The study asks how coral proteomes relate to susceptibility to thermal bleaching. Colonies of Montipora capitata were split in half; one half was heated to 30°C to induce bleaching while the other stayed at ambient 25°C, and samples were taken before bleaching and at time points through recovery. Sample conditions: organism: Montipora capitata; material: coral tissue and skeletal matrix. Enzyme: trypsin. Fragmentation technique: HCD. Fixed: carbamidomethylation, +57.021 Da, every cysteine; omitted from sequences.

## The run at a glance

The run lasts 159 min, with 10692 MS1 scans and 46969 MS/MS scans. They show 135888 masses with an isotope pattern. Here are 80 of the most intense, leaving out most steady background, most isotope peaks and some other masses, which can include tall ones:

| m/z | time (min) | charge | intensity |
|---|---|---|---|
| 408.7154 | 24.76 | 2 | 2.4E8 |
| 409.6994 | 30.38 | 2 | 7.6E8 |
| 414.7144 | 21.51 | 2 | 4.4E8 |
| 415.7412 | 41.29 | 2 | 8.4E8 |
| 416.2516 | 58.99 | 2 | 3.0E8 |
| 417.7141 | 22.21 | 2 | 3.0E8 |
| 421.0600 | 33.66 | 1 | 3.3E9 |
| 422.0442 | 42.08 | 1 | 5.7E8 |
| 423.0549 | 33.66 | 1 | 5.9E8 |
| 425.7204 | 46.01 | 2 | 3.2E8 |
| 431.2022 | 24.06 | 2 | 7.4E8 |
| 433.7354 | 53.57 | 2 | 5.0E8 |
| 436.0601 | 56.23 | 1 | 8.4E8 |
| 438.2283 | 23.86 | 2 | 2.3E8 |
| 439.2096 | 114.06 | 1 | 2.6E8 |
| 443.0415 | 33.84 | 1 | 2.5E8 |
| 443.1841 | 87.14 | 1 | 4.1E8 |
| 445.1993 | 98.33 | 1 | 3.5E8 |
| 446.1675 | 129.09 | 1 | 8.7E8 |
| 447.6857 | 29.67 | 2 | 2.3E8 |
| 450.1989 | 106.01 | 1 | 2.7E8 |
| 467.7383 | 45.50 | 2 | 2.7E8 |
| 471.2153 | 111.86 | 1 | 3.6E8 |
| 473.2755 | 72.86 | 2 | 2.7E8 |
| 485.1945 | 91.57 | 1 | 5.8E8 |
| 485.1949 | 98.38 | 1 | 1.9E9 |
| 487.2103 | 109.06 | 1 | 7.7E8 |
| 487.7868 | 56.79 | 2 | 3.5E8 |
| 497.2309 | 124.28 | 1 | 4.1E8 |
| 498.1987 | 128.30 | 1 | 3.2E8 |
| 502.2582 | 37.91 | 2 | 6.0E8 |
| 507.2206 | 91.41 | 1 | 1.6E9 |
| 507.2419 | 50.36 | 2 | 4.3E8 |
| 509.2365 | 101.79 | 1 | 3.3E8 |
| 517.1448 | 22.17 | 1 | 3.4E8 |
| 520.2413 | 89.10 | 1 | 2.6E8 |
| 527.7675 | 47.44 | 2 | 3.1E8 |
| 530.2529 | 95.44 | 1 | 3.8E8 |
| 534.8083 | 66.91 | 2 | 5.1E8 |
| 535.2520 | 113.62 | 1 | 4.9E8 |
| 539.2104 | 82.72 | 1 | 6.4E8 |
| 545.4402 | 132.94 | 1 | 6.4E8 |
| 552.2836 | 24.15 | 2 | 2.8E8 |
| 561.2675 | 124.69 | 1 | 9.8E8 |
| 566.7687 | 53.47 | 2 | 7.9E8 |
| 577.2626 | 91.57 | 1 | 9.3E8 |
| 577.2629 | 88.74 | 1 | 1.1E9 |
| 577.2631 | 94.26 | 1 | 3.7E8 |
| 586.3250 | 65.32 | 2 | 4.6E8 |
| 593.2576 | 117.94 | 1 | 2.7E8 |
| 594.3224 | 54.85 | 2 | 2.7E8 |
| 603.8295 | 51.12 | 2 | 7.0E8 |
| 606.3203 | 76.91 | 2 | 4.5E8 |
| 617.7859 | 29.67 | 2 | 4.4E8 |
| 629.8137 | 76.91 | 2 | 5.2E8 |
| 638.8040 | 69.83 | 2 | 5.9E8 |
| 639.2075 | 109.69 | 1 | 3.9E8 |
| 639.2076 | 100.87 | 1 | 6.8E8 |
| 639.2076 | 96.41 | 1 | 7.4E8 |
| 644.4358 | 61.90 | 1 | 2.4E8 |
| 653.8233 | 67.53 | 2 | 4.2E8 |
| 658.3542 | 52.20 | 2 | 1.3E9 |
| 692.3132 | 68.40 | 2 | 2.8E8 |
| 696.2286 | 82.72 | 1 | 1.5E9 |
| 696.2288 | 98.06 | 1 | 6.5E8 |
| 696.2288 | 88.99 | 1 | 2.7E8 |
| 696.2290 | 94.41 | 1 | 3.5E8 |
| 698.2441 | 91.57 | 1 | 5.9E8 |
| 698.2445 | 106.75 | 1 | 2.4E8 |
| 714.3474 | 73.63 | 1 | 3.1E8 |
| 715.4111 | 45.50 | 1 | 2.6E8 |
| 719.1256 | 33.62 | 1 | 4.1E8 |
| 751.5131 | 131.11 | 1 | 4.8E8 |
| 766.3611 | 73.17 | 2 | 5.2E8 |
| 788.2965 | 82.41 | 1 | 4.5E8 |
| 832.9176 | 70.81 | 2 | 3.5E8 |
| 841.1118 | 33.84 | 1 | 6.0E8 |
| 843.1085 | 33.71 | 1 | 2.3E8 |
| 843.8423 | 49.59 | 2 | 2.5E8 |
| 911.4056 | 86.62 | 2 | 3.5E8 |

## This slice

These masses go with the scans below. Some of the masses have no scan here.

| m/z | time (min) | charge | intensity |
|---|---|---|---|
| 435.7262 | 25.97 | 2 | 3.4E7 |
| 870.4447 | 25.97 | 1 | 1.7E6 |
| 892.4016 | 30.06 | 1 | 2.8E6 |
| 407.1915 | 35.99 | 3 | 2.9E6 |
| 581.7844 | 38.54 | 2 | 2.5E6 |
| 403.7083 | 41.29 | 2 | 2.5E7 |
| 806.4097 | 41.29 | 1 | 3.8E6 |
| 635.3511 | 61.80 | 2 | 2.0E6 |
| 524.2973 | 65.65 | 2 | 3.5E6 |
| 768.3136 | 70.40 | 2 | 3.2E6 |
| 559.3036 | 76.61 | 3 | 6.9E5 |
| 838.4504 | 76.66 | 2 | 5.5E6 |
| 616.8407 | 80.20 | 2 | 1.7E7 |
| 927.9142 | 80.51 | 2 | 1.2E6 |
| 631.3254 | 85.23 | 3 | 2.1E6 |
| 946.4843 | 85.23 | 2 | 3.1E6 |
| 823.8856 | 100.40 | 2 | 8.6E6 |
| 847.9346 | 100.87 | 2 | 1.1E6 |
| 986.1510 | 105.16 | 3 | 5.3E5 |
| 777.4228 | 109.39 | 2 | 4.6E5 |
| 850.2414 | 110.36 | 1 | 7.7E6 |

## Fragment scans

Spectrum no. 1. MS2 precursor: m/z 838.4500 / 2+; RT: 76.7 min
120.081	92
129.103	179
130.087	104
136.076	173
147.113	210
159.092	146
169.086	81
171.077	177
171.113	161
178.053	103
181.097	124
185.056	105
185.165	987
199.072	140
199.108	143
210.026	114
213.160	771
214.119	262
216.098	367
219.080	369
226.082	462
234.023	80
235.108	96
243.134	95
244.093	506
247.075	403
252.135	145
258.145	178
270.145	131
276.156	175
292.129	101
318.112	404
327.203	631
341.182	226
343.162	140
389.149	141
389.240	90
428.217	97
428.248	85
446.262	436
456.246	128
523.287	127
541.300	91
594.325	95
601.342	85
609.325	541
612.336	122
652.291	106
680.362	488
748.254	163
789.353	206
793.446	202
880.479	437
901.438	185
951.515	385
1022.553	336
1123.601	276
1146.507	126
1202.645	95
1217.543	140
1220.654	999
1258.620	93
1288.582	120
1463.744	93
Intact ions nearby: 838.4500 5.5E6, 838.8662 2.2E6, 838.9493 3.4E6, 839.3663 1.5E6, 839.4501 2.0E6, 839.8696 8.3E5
Fragment matches: y1 +K 147.113, y2 +E 276.156, y3 +L 389.240, y4 +G 446.262, y5 +Y 609.325, y6 +A 680.362, y7 +L 793.446, y8 +S 880.479, y9 +A 951.515, y10 +A 1022.553, y11 +T 1123.601, y12 +P 1220.654, y14 +NE 1463.744, b2 +IV 213.160, b3 +N 327.203, b4 +E 456.246, y1-H2O 129.103, y1-NH3 130.087, y2-H2O 258.145, y4-H2O 428.248, y12-H2O 1202.645, a2 185.165, internal GL 171.113, internal PT-H2O 181.097, internal PT 199.108, internal VN 214.119, internal NE-CO 216.098, internal NE-H2O 226.082, internal AY 235.108, internal LE 243.134, internal NE 244.093, internal PTA-H2O 252.135, internal PTA 270.145, internal AYG 292.129, internal PTAA 341.182, internal VNE 343.162, internal PTAAS 428.217, internal PTAASL 541.300, Imm-Y 136.076
Best match: IVNEPTAASLAYGLEK (prob. 99%)
Probably co-isolated: DMAAAADELHNDFEK, charge 2, m/z 838.87; its peaks: b2 247.075, b3 318.112, b4 389.149, y5 652.291, y6 789.353, y9 1146.507, y10 1217.543, y11 1288.582

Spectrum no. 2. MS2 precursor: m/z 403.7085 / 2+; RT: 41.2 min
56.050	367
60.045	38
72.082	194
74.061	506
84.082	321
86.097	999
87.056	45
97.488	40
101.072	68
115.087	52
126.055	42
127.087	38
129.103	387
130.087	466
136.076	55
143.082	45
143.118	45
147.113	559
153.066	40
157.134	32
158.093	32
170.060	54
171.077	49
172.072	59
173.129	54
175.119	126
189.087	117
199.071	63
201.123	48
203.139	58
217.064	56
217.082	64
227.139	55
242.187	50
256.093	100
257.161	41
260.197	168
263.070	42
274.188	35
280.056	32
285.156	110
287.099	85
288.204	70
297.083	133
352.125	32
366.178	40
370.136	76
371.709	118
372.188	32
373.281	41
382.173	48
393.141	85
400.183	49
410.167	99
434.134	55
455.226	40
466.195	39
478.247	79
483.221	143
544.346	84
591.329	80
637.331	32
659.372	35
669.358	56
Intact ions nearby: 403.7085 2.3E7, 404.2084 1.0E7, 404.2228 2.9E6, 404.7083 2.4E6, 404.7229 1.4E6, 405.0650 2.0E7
Fragment matches: y1 +K 147.113, y2 +L 260.197, y3 +L 373.281, y5 +GN 544.346, y6 +D 659.372, b2 +M[+15.9949]D 263.070, b4 +GN 434.134, y1-H2O 129.103, y1-NH3 130.087, y2-H2O 242.187, b2-CH4SO 199.071, b3-CH4SO 256.093, b4-CH4SO 370.136, b5-CH4SO 483.221, precursor-CH4SO(2+) 371.709, internal GNL 285.156, internal DGN 287.099, internal DGNL 400.183, Imm-K-NH3 84.082, Imm-L/I 86.097, Imm-N 87.056
Best match: M[+15.9949]DGNLLK (prob. 99%)

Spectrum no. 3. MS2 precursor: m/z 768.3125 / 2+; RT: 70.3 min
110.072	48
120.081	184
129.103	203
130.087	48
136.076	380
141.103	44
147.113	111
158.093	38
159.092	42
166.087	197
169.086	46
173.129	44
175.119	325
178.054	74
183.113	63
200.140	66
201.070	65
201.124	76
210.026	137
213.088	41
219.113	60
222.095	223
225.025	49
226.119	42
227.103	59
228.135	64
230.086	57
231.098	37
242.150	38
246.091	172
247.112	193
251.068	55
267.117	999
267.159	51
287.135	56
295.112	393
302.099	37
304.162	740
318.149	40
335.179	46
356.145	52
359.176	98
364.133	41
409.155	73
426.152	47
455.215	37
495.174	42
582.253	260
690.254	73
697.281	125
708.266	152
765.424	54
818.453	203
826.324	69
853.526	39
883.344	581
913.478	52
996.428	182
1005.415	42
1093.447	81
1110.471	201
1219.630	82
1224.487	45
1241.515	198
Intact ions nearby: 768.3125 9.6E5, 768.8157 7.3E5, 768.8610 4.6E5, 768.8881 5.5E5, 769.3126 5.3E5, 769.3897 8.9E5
Fragment matches: y1 +R 175.119, y2 +E 304.162, y4 +YD 582.253, y5 +D 697.281, y6 +E 826.324, y7 +G 883.344, y8 +L 996.428, y9 +N 1110.471, y10 +M 1241.515, b2 +MY 295.112, b3 +M 426.152, y1-NH3 158.093, y2-NH3 287.135, y9-NH3 1093.447, y10-NH3 1224.487, a2 267.117, internal NL-CO 200.140, internal NL 228.135, internal MN 246.091, internal GED 302.099, internal MNL 359.176, internal YMN 409.155, Imm-Y 136.076
Best match: MYMNLGEDYDER (prob. 99%)

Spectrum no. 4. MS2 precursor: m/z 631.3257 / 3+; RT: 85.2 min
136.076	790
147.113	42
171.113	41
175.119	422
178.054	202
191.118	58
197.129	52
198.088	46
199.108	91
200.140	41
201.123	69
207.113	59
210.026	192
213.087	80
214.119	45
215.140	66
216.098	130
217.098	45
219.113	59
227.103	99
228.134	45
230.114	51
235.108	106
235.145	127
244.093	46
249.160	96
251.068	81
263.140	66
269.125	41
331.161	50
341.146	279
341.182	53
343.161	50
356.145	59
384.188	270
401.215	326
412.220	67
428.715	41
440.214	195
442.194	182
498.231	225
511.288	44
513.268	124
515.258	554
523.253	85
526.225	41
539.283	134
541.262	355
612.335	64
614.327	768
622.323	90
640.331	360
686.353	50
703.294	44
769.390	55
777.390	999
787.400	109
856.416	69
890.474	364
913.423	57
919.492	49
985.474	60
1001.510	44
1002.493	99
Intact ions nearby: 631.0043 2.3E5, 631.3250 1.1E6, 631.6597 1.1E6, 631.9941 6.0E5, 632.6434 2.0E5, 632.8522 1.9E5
Fragment matches: y1 +R 175.119, y3 +PE 401.215, y4 +N 515.258, y5 +V 614.327, y6 +Y 777.390, y7 +L 890.474, b2 +TP 199.108, b4 +DQ 442.194, b5 +V 541.262, b6 +V 640.331, b7 +F 787.400, b9 +SQ 1002.493, y3-NH3 384.188, y4-NH3 498.231, y8-NH3 1001.510, b5-H2O 523.253, b6-H2O 622.323, b7-H2O 769.390, b8-H2O 856.416, a2 171.113, a5 513.268, a6 612.335, internal SQ-H2O 198.088, internal QV-CO 200.140, internal FS-CO 207.113, internal PD 213.087, internal VN 214.119, internal SQ 216.098, internal FS-H2O 217.098, internal PE 227.103, internal QV 228.134, internal FS 235.108, internal YV-CO 235.145, internal DQ 244.093, internal YV 263.140, internal PDQ 341.146, internal DQV 343.161, internal PDQV 440.214, internal PDQVV 539.283, internal PDQVVF 686.353, Imm-Y 136.076
Best match: TPDQVVFSQLYVNPER (prob. 99%)

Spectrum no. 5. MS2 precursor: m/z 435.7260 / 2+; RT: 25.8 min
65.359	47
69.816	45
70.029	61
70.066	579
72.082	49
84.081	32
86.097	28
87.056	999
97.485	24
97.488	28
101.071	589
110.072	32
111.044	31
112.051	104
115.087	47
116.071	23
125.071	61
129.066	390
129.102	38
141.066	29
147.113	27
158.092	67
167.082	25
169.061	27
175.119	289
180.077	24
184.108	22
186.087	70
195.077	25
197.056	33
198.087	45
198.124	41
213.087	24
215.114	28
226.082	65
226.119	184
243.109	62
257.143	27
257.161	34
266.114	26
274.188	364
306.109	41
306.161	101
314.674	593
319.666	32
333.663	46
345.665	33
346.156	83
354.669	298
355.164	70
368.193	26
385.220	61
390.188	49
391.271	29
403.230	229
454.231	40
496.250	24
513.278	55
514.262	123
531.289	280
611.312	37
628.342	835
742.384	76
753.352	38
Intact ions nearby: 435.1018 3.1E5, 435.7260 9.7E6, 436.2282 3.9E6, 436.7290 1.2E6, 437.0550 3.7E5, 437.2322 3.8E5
Fragment matches: y1 +R 175.119, y2 +V 274.188, y3 +E 403.230, y4 +Q 531.289, y5 +P 628.342, y5(2+) 314.674, y6 +N 742.384, b2 +GA 129.066, b3 +N 243.109, y1-NH3 158.092, y2-NH3 257.161, y3-H2O 385.220, y4-H2O 513.278, y4-NH3 514.262, y4-H2O(2+) 257.143, y5-NH3 611.312, y5-NH3(2+) 306.161, b3-NH3 226.082, a2 101.071, a3 215.114, internal AN 186.087, internal PQ-CO 198.124, internal PQ 226.119, internal PQE 355.164, internal PQEV 454.231, Imm-P 70.066, Imm-V 72.082, Imm-N 87.056
Best match: GANPQEVR (prob. 99%)

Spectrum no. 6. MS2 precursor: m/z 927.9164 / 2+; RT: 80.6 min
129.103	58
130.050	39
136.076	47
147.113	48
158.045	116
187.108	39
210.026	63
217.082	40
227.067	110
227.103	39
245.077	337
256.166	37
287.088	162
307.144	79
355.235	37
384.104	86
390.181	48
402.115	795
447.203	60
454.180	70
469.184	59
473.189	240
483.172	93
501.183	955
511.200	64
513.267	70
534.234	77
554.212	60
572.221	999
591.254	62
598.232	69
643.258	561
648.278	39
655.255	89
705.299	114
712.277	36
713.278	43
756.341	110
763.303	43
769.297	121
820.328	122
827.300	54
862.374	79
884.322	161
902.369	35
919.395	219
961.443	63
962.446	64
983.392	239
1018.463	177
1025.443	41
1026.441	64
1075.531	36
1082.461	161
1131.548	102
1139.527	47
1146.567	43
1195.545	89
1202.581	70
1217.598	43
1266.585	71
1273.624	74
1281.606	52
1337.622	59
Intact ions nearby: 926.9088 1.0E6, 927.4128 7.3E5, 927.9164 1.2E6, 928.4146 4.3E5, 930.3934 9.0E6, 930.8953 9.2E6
Fragment matches: y1 +K 147.113, y2 +C 307.144, y3 +M[+15.9949] 454.180, y4 +G 511.200, y5 +S 598.232, y6 +G 655.255, y7 +N 769.297, y8 +D 884.322, y9 +V 983.392, y10 +V 1082.461, y11 +L 1195.545, y12 +A 1266.585, y13 +A 1337.622, y1-H2O 129.103, y3-CH4SO 390.181, y4-CH4SO 447.203, y5-CH4SO 534.234, y6-CH4SO 591.254, y7-CH4SO 705.299, y8-CH4SO 820.328, y9-CH4SO 919.395, y10-CH4SO 1018.463, y11-CH4SO 1131.548, y12-CH4SO 1202.581, y13-CH4SO 1273.624
Best match: ADDDVAALVVDNGSGM[+15.9949]CK selected as M+2 (prob. 99%)

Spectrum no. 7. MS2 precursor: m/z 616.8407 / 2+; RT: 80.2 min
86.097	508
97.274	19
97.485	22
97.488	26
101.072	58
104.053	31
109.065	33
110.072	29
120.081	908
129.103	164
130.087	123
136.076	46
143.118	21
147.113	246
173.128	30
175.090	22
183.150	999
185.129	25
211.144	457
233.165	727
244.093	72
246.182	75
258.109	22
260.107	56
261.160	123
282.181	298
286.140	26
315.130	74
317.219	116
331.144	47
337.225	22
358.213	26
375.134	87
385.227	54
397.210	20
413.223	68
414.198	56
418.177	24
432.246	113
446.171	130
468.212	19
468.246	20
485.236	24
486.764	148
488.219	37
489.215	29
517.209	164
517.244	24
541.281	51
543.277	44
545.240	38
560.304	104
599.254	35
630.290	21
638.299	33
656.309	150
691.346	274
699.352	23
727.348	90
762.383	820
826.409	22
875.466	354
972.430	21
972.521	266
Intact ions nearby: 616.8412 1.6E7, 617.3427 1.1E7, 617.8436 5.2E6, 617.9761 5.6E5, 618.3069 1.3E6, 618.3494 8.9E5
Fragment matches: y1 +K 147.113, y2 +V 246.182, y3 +A 317.219, y4 +D 432.246, y5 +Q 560.304, y6 +M 691.346, y7 +A 762.383, y8 +L 875.466, y9 +P 972.521, y9(2+) 486.764, b2 +FL 261.160, b3 +P 358.213, y1-H2O 129.103, y1-NH3 130.087, y5-NH3 543.277, a2 233.165, internal LP-CO 183.150, internal LA 185.129, internal LP 211.144, internal QD 244.093, internal MQ 260.107, internal PLA 282.181, internal DAV 286.140, internal QDA 315.130, internal AMQ 331.144, internal MQD 375.134, internal PLAM 413.223, internal QDAV 414.198, internal AMQD 446.171, internal PLAMQ 541.281, internal PLAMQD 656.309, Imm-L/I 86.097, Imm-Q 101.072, Imm-M 104.053, Imm-F 120.081
Best match: FLPLAMQDAVK (prob. 99%)

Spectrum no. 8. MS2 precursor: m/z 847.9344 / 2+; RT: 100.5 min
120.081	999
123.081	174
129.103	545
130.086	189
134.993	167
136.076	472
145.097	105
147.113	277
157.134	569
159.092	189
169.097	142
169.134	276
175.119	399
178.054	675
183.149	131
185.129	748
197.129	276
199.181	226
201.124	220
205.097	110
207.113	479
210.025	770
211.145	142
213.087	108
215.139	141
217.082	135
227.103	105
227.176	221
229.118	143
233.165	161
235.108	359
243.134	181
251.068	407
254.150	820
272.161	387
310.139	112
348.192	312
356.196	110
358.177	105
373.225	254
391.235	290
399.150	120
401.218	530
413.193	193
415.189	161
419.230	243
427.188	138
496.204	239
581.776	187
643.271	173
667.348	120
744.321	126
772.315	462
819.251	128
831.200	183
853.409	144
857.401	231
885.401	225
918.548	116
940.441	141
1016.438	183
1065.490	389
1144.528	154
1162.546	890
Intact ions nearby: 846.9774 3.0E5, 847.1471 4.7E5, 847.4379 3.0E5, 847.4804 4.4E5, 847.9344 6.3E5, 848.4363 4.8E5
Fragment matches: y1 +K 147.113, y3 +LM 391.235, y5 +FE 667.348, y7 +GE 853.409, y9 +PD 1065.490, y10 +P 1162.546, y10(2+) 581.776, b2 +AI 185.129, b3 +S 272.161, b4 +F 419.230, y1-H2O 129.103, y1-NH3 130.086, y3-H2O 373.225, y10-H2O 1144.528, b3-H2O 254.150, b4-H2O 401.218, a2 157.134, internal PPD 310.139, internal ISF 348.192, internal PDGE 399.150, internal PPDGE 496.204, internal PPDGEF 643.271, Imm-F 120.081
Best match: AISFIPPDGEFELMK selected as M+1 (prob. 99%)

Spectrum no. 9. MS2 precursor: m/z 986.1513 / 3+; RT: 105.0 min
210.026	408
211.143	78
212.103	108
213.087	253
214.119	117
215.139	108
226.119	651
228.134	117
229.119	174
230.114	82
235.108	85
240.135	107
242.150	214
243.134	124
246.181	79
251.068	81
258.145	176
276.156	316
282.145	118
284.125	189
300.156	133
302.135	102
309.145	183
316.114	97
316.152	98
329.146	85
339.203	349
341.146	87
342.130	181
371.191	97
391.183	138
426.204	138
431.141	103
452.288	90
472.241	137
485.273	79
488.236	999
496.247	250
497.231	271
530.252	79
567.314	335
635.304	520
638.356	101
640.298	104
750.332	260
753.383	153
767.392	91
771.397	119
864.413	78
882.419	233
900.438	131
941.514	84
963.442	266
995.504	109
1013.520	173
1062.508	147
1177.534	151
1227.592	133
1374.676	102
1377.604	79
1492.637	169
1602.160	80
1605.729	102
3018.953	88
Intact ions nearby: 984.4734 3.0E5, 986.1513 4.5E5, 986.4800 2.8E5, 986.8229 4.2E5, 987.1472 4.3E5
Fragment matches: y2 +EK 276.156, y3 +D 391.183, y4 +P 488.236, y5 +F 635.304, y6 +D 750.332, y8 +NV 963.442, y9 +V 1062.508, y10 +D 1177.534, y13 +DAE 1492.637, y14 +L 1605.729, b2 +EV 229.119, b3 +A 300.156, b5 +ET 530.252, b7 +QL 771.397, b8 +E 900.438, b9 +I 1013.520, y2-H2O 258.145, b3-H2O 282.145, b6-H2O 640.298, b7-H2O 753.383, b8-H2O 882.419, b9-H2O 995.504, internal IP 211.143, internal TQ-H2O 212.103, internal PD 213.087, internal VN 214.119, internal LE-CO 215.139, internal PQ 226.119, internal TQ 230.114, internal QL 242.150, internal LE 243.134, internal AET-H2O 284.125, internal AET 302.135, internal DAE 316.114, internal DVN 329.146, internal IPQ 339.203, internal PDE 342.130, internal QLE 371.191, internal DAED 431.141, internal IPQL 452.288, internal ETQL 472.241, internal PQLLD 567.314, internal PQLLDA 638.356
Best match: EVAETQLEIPQLLDAEDVNVDFPDEK (prob. 99%)

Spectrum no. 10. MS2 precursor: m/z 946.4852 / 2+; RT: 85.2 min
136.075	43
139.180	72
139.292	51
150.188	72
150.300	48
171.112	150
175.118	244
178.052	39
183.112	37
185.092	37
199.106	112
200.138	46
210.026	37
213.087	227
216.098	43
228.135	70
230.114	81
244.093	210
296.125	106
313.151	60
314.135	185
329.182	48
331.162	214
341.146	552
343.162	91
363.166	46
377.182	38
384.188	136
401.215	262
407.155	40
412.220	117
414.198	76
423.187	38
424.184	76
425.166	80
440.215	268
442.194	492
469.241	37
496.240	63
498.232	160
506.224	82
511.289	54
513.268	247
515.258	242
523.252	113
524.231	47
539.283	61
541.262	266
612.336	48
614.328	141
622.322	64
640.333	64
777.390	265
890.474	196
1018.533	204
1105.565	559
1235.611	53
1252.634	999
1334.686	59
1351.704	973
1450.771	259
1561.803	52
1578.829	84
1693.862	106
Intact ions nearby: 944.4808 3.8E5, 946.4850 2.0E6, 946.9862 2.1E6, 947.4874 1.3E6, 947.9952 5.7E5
Same neutral mass as scan 4, in a different charge state and at about the same time. Recurring here: scan 4's b5, b6, y1, y3, y4, y5, y6 and y7.
Fragment matches: y1 +R 175.118, y3 +PE 401.215, y4 +N 515.258, y5 +V 614.328, y6 +Y 777.390, y7 +L 890.474, y8 +Q 1018.533, y9 +S 1105.565, y10 +F 1252.634, y11 +V 1351.704, y12 +V 1450.771, y13 +Q 1578.829, y14 +D 1693.862, b2 +TP 199.106, b3 +D 314.135, b4 +Q 442.194, b5 +V 541.262, b6 +V 640.333, y3-NH3 384.188, y4-NH3 498.232, y10-NH3 1235.611, y11-NH3 1334.686, y13-NH3 1561.803, b3-H2O 296.125, b4-H2O 424.184, b4-NH3 425.166, b5-H2O 523.252, b5-NH3 524.231, b6-H2O 622.322, a2 171.112, a4 414.198, a5 513.268, a6 612.336, internal PD-CO 185.092, internal QV-CO 200.138, internal PD 213.087, internal SQ 216.098, internal QV 228.135, internal DQ 244.093, internal SQL 329.182, internal PDQ 341.146, internal DQV 343.162, internal FSQ 363.166, internal YVN 377.182, internal PDQV 440.215, internal PDQVV 539.283, Imm-Y 136.075
Best match: TPDQVVFSQLYVNPER (prob. 99%)

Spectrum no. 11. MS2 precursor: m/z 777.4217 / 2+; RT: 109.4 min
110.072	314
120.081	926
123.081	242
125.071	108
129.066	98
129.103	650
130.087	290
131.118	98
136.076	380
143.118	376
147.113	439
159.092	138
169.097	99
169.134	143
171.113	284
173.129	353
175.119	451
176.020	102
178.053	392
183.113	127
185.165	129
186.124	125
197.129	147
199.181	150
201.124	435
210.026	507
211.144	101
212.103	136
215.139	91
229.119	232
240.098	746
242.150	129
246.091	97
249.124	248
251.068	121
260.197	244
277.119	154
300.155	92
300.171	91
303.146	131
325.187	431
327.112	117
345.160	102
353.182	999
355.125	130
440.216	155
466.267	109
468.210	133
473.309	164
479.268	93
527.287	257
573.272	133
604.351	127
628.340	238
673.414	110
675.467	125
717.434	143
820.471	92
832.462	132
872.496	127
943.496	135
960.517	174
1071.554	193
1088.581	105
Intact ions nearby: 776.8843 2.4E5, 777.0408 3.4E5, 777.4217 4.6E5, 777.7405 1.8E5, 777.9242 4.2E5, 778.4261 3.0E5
Fragment matches: y1 +K 147.113, y2 +L 260.197, y4 +NV 473.309, y5 +M 604.351, y6 +L 717.434, y7 +D 832.462, y8 +Q 960.517, y9 +Q 1088.581, b2 +[-17.0265]-QQ 240.098, b3 +L 353.182, b4 +L 466.267, y1-H2O 129.103, y1-NH3 130.087, y8-NH3 943.496, y9-NH3 1071.554, a2 212.103, a3 325.187, internal MNV 345.160
Best match: [-17.0265]-QQLLQQDLMNVLK (prob. 99%)

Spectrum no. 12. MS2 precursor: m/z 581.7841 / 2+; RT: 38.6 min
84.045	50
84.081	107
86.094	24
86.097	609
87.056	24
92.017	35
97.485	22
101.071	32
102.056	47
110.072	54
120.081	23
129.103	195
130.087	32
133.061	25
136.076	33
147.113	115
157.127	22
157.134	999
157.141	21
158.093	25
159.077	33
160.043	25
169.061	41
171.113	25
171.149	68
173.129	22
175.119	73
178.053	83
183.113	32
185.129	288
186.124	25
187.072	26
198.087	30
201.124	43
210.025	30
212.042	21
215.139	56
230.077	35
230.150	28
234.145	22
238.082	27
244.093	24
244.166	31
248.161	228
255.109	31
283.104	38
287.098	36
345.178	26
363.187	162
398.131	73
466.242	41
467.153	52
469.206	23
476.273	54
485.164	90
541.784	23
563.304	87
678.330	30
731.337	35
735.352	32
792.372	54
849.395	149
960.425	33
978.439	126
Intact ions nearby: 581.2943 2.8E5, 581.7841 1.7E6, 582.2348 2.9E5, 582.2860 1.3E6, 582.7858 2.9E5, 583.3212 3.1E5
Fragment matches: y1 +K 147.113, y2 +T 248.161, y3 +D 363.187, y4 +I 476.273, y5 +S 563.304, y6 +D 678.330, y7 +G 735.352, y8 +G 792.372, y9 +G 849.395, y10 +E 978.439, b2 +AI 185.129, y1-H2O 129.103, y1-NH3 130.087, y2-H2O 230.150, y3-H2O 345.178, y10-H2O 960.425, a2 157.134, internal EG-CO 159.077, internal EG-H2O 169.061, internal SI-CO 173.129, internal SI-H2O 183.113, internal EG 187.072, internal SI 201.124, internal GGD 230.077, internal EGG 244.093, internal GGGD 287.098, Imm-E-H2O 84.045, Imm-K-NH3 84.081, Imm-L/I 86.097, Imm-E 102.056
Best match: AIEGGGDSIDTK (prob. 99%)

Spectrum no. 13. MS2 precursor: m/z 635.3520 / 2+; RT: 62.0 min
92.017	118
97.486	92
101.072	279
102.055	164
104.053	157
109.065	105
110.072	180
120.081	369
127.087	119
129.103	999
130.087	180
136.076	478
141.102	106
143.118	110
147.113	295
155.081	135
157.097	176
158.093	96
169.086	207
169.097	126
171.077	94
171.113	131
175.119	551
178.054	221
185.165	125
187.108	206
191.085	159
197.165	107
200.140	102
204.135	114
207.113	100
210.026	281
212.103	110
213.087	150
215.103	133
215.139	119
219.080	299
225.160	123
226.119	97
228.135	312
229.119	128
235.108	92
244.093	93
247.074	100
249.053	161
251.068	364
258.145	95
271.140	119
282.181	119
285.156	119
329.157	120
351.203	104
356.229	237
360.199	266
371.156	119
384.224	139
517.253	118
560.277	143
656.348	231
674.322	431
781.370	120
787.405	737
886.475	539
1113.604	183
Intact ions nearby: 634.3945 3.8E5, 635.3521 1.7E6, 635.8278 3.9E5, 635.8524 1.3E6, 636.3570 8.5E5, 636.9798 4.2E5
Fragment matches: y1 +R 175.119, y3 +GQ 360.199, y5 +AE 560.277, y6 +N 674.322, y7 +I 787.405, y8 +V 886.475, y11 +GGL 1113.604, b2 +GV 157.097, b4 +GG 271.140, b5 +L 384.224, y1-NH3 158.093, a2 129.103, a5 356.229, internal GGL 228.135, Imm-Q 101.072, Imm-E 102.055
Best match: GVGGLVINAEGQR (prob. 99%)

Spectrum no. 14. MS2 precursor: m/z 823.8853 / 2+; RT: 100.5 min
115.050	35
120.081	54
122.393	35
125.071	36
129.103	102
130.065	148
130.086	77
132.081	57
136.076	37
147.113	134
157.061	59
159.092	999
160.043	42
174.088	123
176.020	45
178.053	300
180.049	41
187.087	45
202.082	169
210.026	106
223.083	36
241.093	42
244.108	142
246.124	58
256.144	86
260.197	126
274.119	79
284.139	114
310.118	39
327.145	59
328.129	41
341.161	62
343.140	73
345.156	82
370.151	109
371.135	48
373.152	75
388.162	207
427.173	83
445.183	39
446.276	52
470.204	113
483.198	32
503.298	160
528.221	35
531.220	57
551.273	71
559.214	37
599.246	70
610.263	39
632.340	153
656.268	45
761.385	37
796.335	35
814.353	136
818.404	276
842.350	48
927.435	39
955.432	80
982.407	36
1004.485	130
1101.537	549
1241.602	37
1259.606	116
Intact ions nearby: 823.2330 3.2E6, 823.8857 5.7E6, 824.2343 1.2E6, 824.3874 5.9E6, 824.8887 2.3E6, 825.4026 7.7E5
Fragment matches: y1 +K 147.113, y2 +L 260.197, y3 +W 446.276, y4 +G 503.298, y5 +E 632.340, y6 +E 761.385, y7 +G 818.404, y8 +W 1004.485, y9 +P 1101.537, y9(2+) 551.273, y11 +GT 1259.606, b2 +NS 202.082, b3 +W 388.162, b4 +G 445.183, y1-H2O 129.103, y1-NH3 130.086, y11-H2O 1241.602, b3-H2O 370.151, b3-NH3 371.135, b4-H2O 427.173, b5-H2O 528.221, a2 174.088, internal WG 244.108, internal SW-CO 246.124, internal PW-CO 256.144, internal SW 274.119, internal PW 284.139, internal WGT-H2O 327.145, internal PWG 341.161, internal WGT 345.156, internal WGE 373.152, internal PWGE 470.204, internal PWGEE 599.246, internal PWGEEG 656.268, Imm-W 159.092
Best match: NSWGTPWGEEGWLK (prob. 99%)

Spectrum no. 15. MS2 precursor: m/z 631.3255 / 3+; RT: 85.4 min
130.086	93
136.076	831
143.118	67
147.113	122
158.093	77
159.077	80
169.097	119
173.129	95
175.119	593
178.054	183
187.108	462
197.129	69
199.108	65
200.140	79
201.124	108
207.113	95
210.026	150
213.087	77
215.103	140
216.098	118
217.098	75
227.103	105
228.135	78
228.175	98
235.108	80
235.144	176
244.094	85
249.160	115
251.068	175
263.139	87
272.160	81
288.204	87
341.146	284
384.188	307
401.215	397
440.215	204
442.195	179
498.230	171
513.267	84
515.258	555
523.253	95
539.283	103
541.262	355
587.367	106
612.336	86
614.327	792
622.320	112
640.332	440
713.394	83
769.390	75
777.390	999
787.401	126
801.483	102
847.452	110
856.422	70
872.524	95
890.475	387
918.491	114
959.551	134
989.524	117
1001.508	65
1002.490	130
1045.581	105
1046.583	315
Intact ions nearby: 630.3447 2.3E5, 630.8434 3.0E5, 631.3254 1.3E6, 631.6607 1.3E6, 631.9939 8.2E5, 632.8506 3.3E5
The same precursor as scan 4 and at about the same time. The peaks in common include scan 4's b7, b9, y1, y3, y4, y5, y6 and y7.
Fragment matches: y1 +R 175.119, y3 +PE 401.215, y4 +N 515.258, y5 +V 614.327, y6 +Y 777.390, y7 +L 890.475, b2 +TP 199.108, b4 +DQ 442.195, b5 +V 541.262, b6 +V 640.332, b7 +F 787.401, b9 +SQ 1002.490, y1-NH3 158.093, y3-NH3 384.188, y4-NH3 498.230, y8-NH3 1001.508, b5-H2O 523.253, b6-H2O 622.320, b7-H2O 769.390, b8-H2O 856.422, a5 513.267, a6 612.336, internal QV-CO 200.140, internal FS-CO 207.113, internal PD 213.087, internal SQ 216.098, internal FS-H2O 217.098, internal PE 227.103, internal QV 228.135, internal FS 235.108, internal YV-CO 235.144, internal DQ 244.094, internal YV 263.139, internal PDQ 341.146, internal PDQV 440.215, internal PDQVV 539.283, Imm-Y 136.076
Best match: TPDQVVFSQLYVNPER (prob. 99%)

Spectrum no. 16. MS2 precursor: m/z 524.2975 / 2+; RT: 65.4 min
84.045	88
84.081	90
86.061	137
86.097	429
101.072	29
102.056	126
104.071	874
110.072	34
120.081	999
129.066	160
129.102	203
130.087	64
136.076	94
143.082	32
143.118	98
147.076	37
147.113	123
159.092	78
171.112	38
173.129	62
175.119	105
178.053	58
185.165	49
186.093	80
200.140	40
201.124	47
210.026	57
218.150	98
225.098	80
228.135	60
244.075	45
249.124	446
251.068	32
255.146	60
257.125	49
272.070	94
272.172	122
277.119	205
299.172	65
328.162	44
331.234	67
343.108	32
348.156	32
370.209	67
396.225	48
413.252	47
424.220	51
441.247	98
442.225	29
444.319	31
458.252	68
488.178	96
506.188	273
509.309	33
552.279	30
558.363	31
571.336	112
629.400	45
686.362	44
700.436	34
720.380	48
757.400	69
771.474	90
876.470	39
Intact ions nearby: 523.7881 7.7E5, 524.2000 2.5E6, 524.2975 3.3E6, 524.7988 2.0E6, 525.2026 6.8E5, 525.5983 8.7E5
Fragment matches: y1 +K 147.113, y2 +A 218.150, y3 +I 331.234, y4 +L 444.319, y5 +N 558.363, y6 +A 629.400, y7 +A 700.436, y8 +A 771.474, b2 +FE 277.119, b3 +A 348.156, y1-H2O 129.102, y1-NH3 130.087, y2-H2O 200.140, y2-NH3 201.124, a2 249.124, internal AAN 257.125, internal ANL 299.172, internal AAAN 328.162, internal AANL 370.209, Imm-E-H2O 84.045, Imm-K-NH3 84.081, Imm-L/I 86.097, Imm-E 102.056, Imm-F 120.081
Best match: FEAAANLIAK (prob. 99%)

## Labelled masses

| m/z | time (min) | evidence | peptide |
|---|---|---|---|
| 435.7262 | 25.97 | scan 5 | GANPQEVR |
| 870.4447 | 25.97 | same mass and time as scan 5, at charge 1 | GANPQEVR |
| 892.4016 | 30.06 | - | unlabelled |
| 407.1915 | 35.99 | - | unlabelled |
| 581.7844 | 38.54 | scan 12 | AIEGGGDSIDTK |
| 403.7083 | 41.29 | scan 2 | M[+15.9949]DGNLLK |
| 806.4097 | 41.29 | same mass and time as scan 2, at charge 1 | M[+15.9949]DGNLLK |
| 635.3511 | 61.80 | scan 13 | GVGGLVINAEGQR |
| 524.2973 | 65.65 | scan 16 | FEAAANLIAK |
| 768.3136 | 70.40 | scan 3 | MYMNLGEDYDER |
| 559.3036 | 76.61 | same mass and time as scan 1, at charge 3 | IVNEPTAASLAYGLEK |
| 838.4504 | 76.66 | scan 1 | IVNEPTAASLAYGLEK |
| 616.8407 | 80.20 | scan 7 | FLPLAMQDAVK |
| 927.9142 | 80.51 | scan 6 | ADDDVAALVVDNGSGM[+15.9949]CK selected as M+2 |
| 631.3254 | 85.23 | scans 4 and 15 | TPDQVVFSQLYVNPER |
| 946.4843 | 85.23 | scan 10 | TPDQVVFSQLYVNPER |
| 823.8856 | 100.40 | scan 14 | NSWGTPWGEEGWLK |
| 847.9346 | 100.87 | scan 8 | AISFIPPDGEFELMK selected as M+1 |
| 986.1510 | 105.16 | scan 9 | EVAETQLEIPQLLDAEDVNVDFPDEK |
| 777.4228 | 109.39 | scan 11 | [-17.0265]-QQLLQQDLMNVLK |
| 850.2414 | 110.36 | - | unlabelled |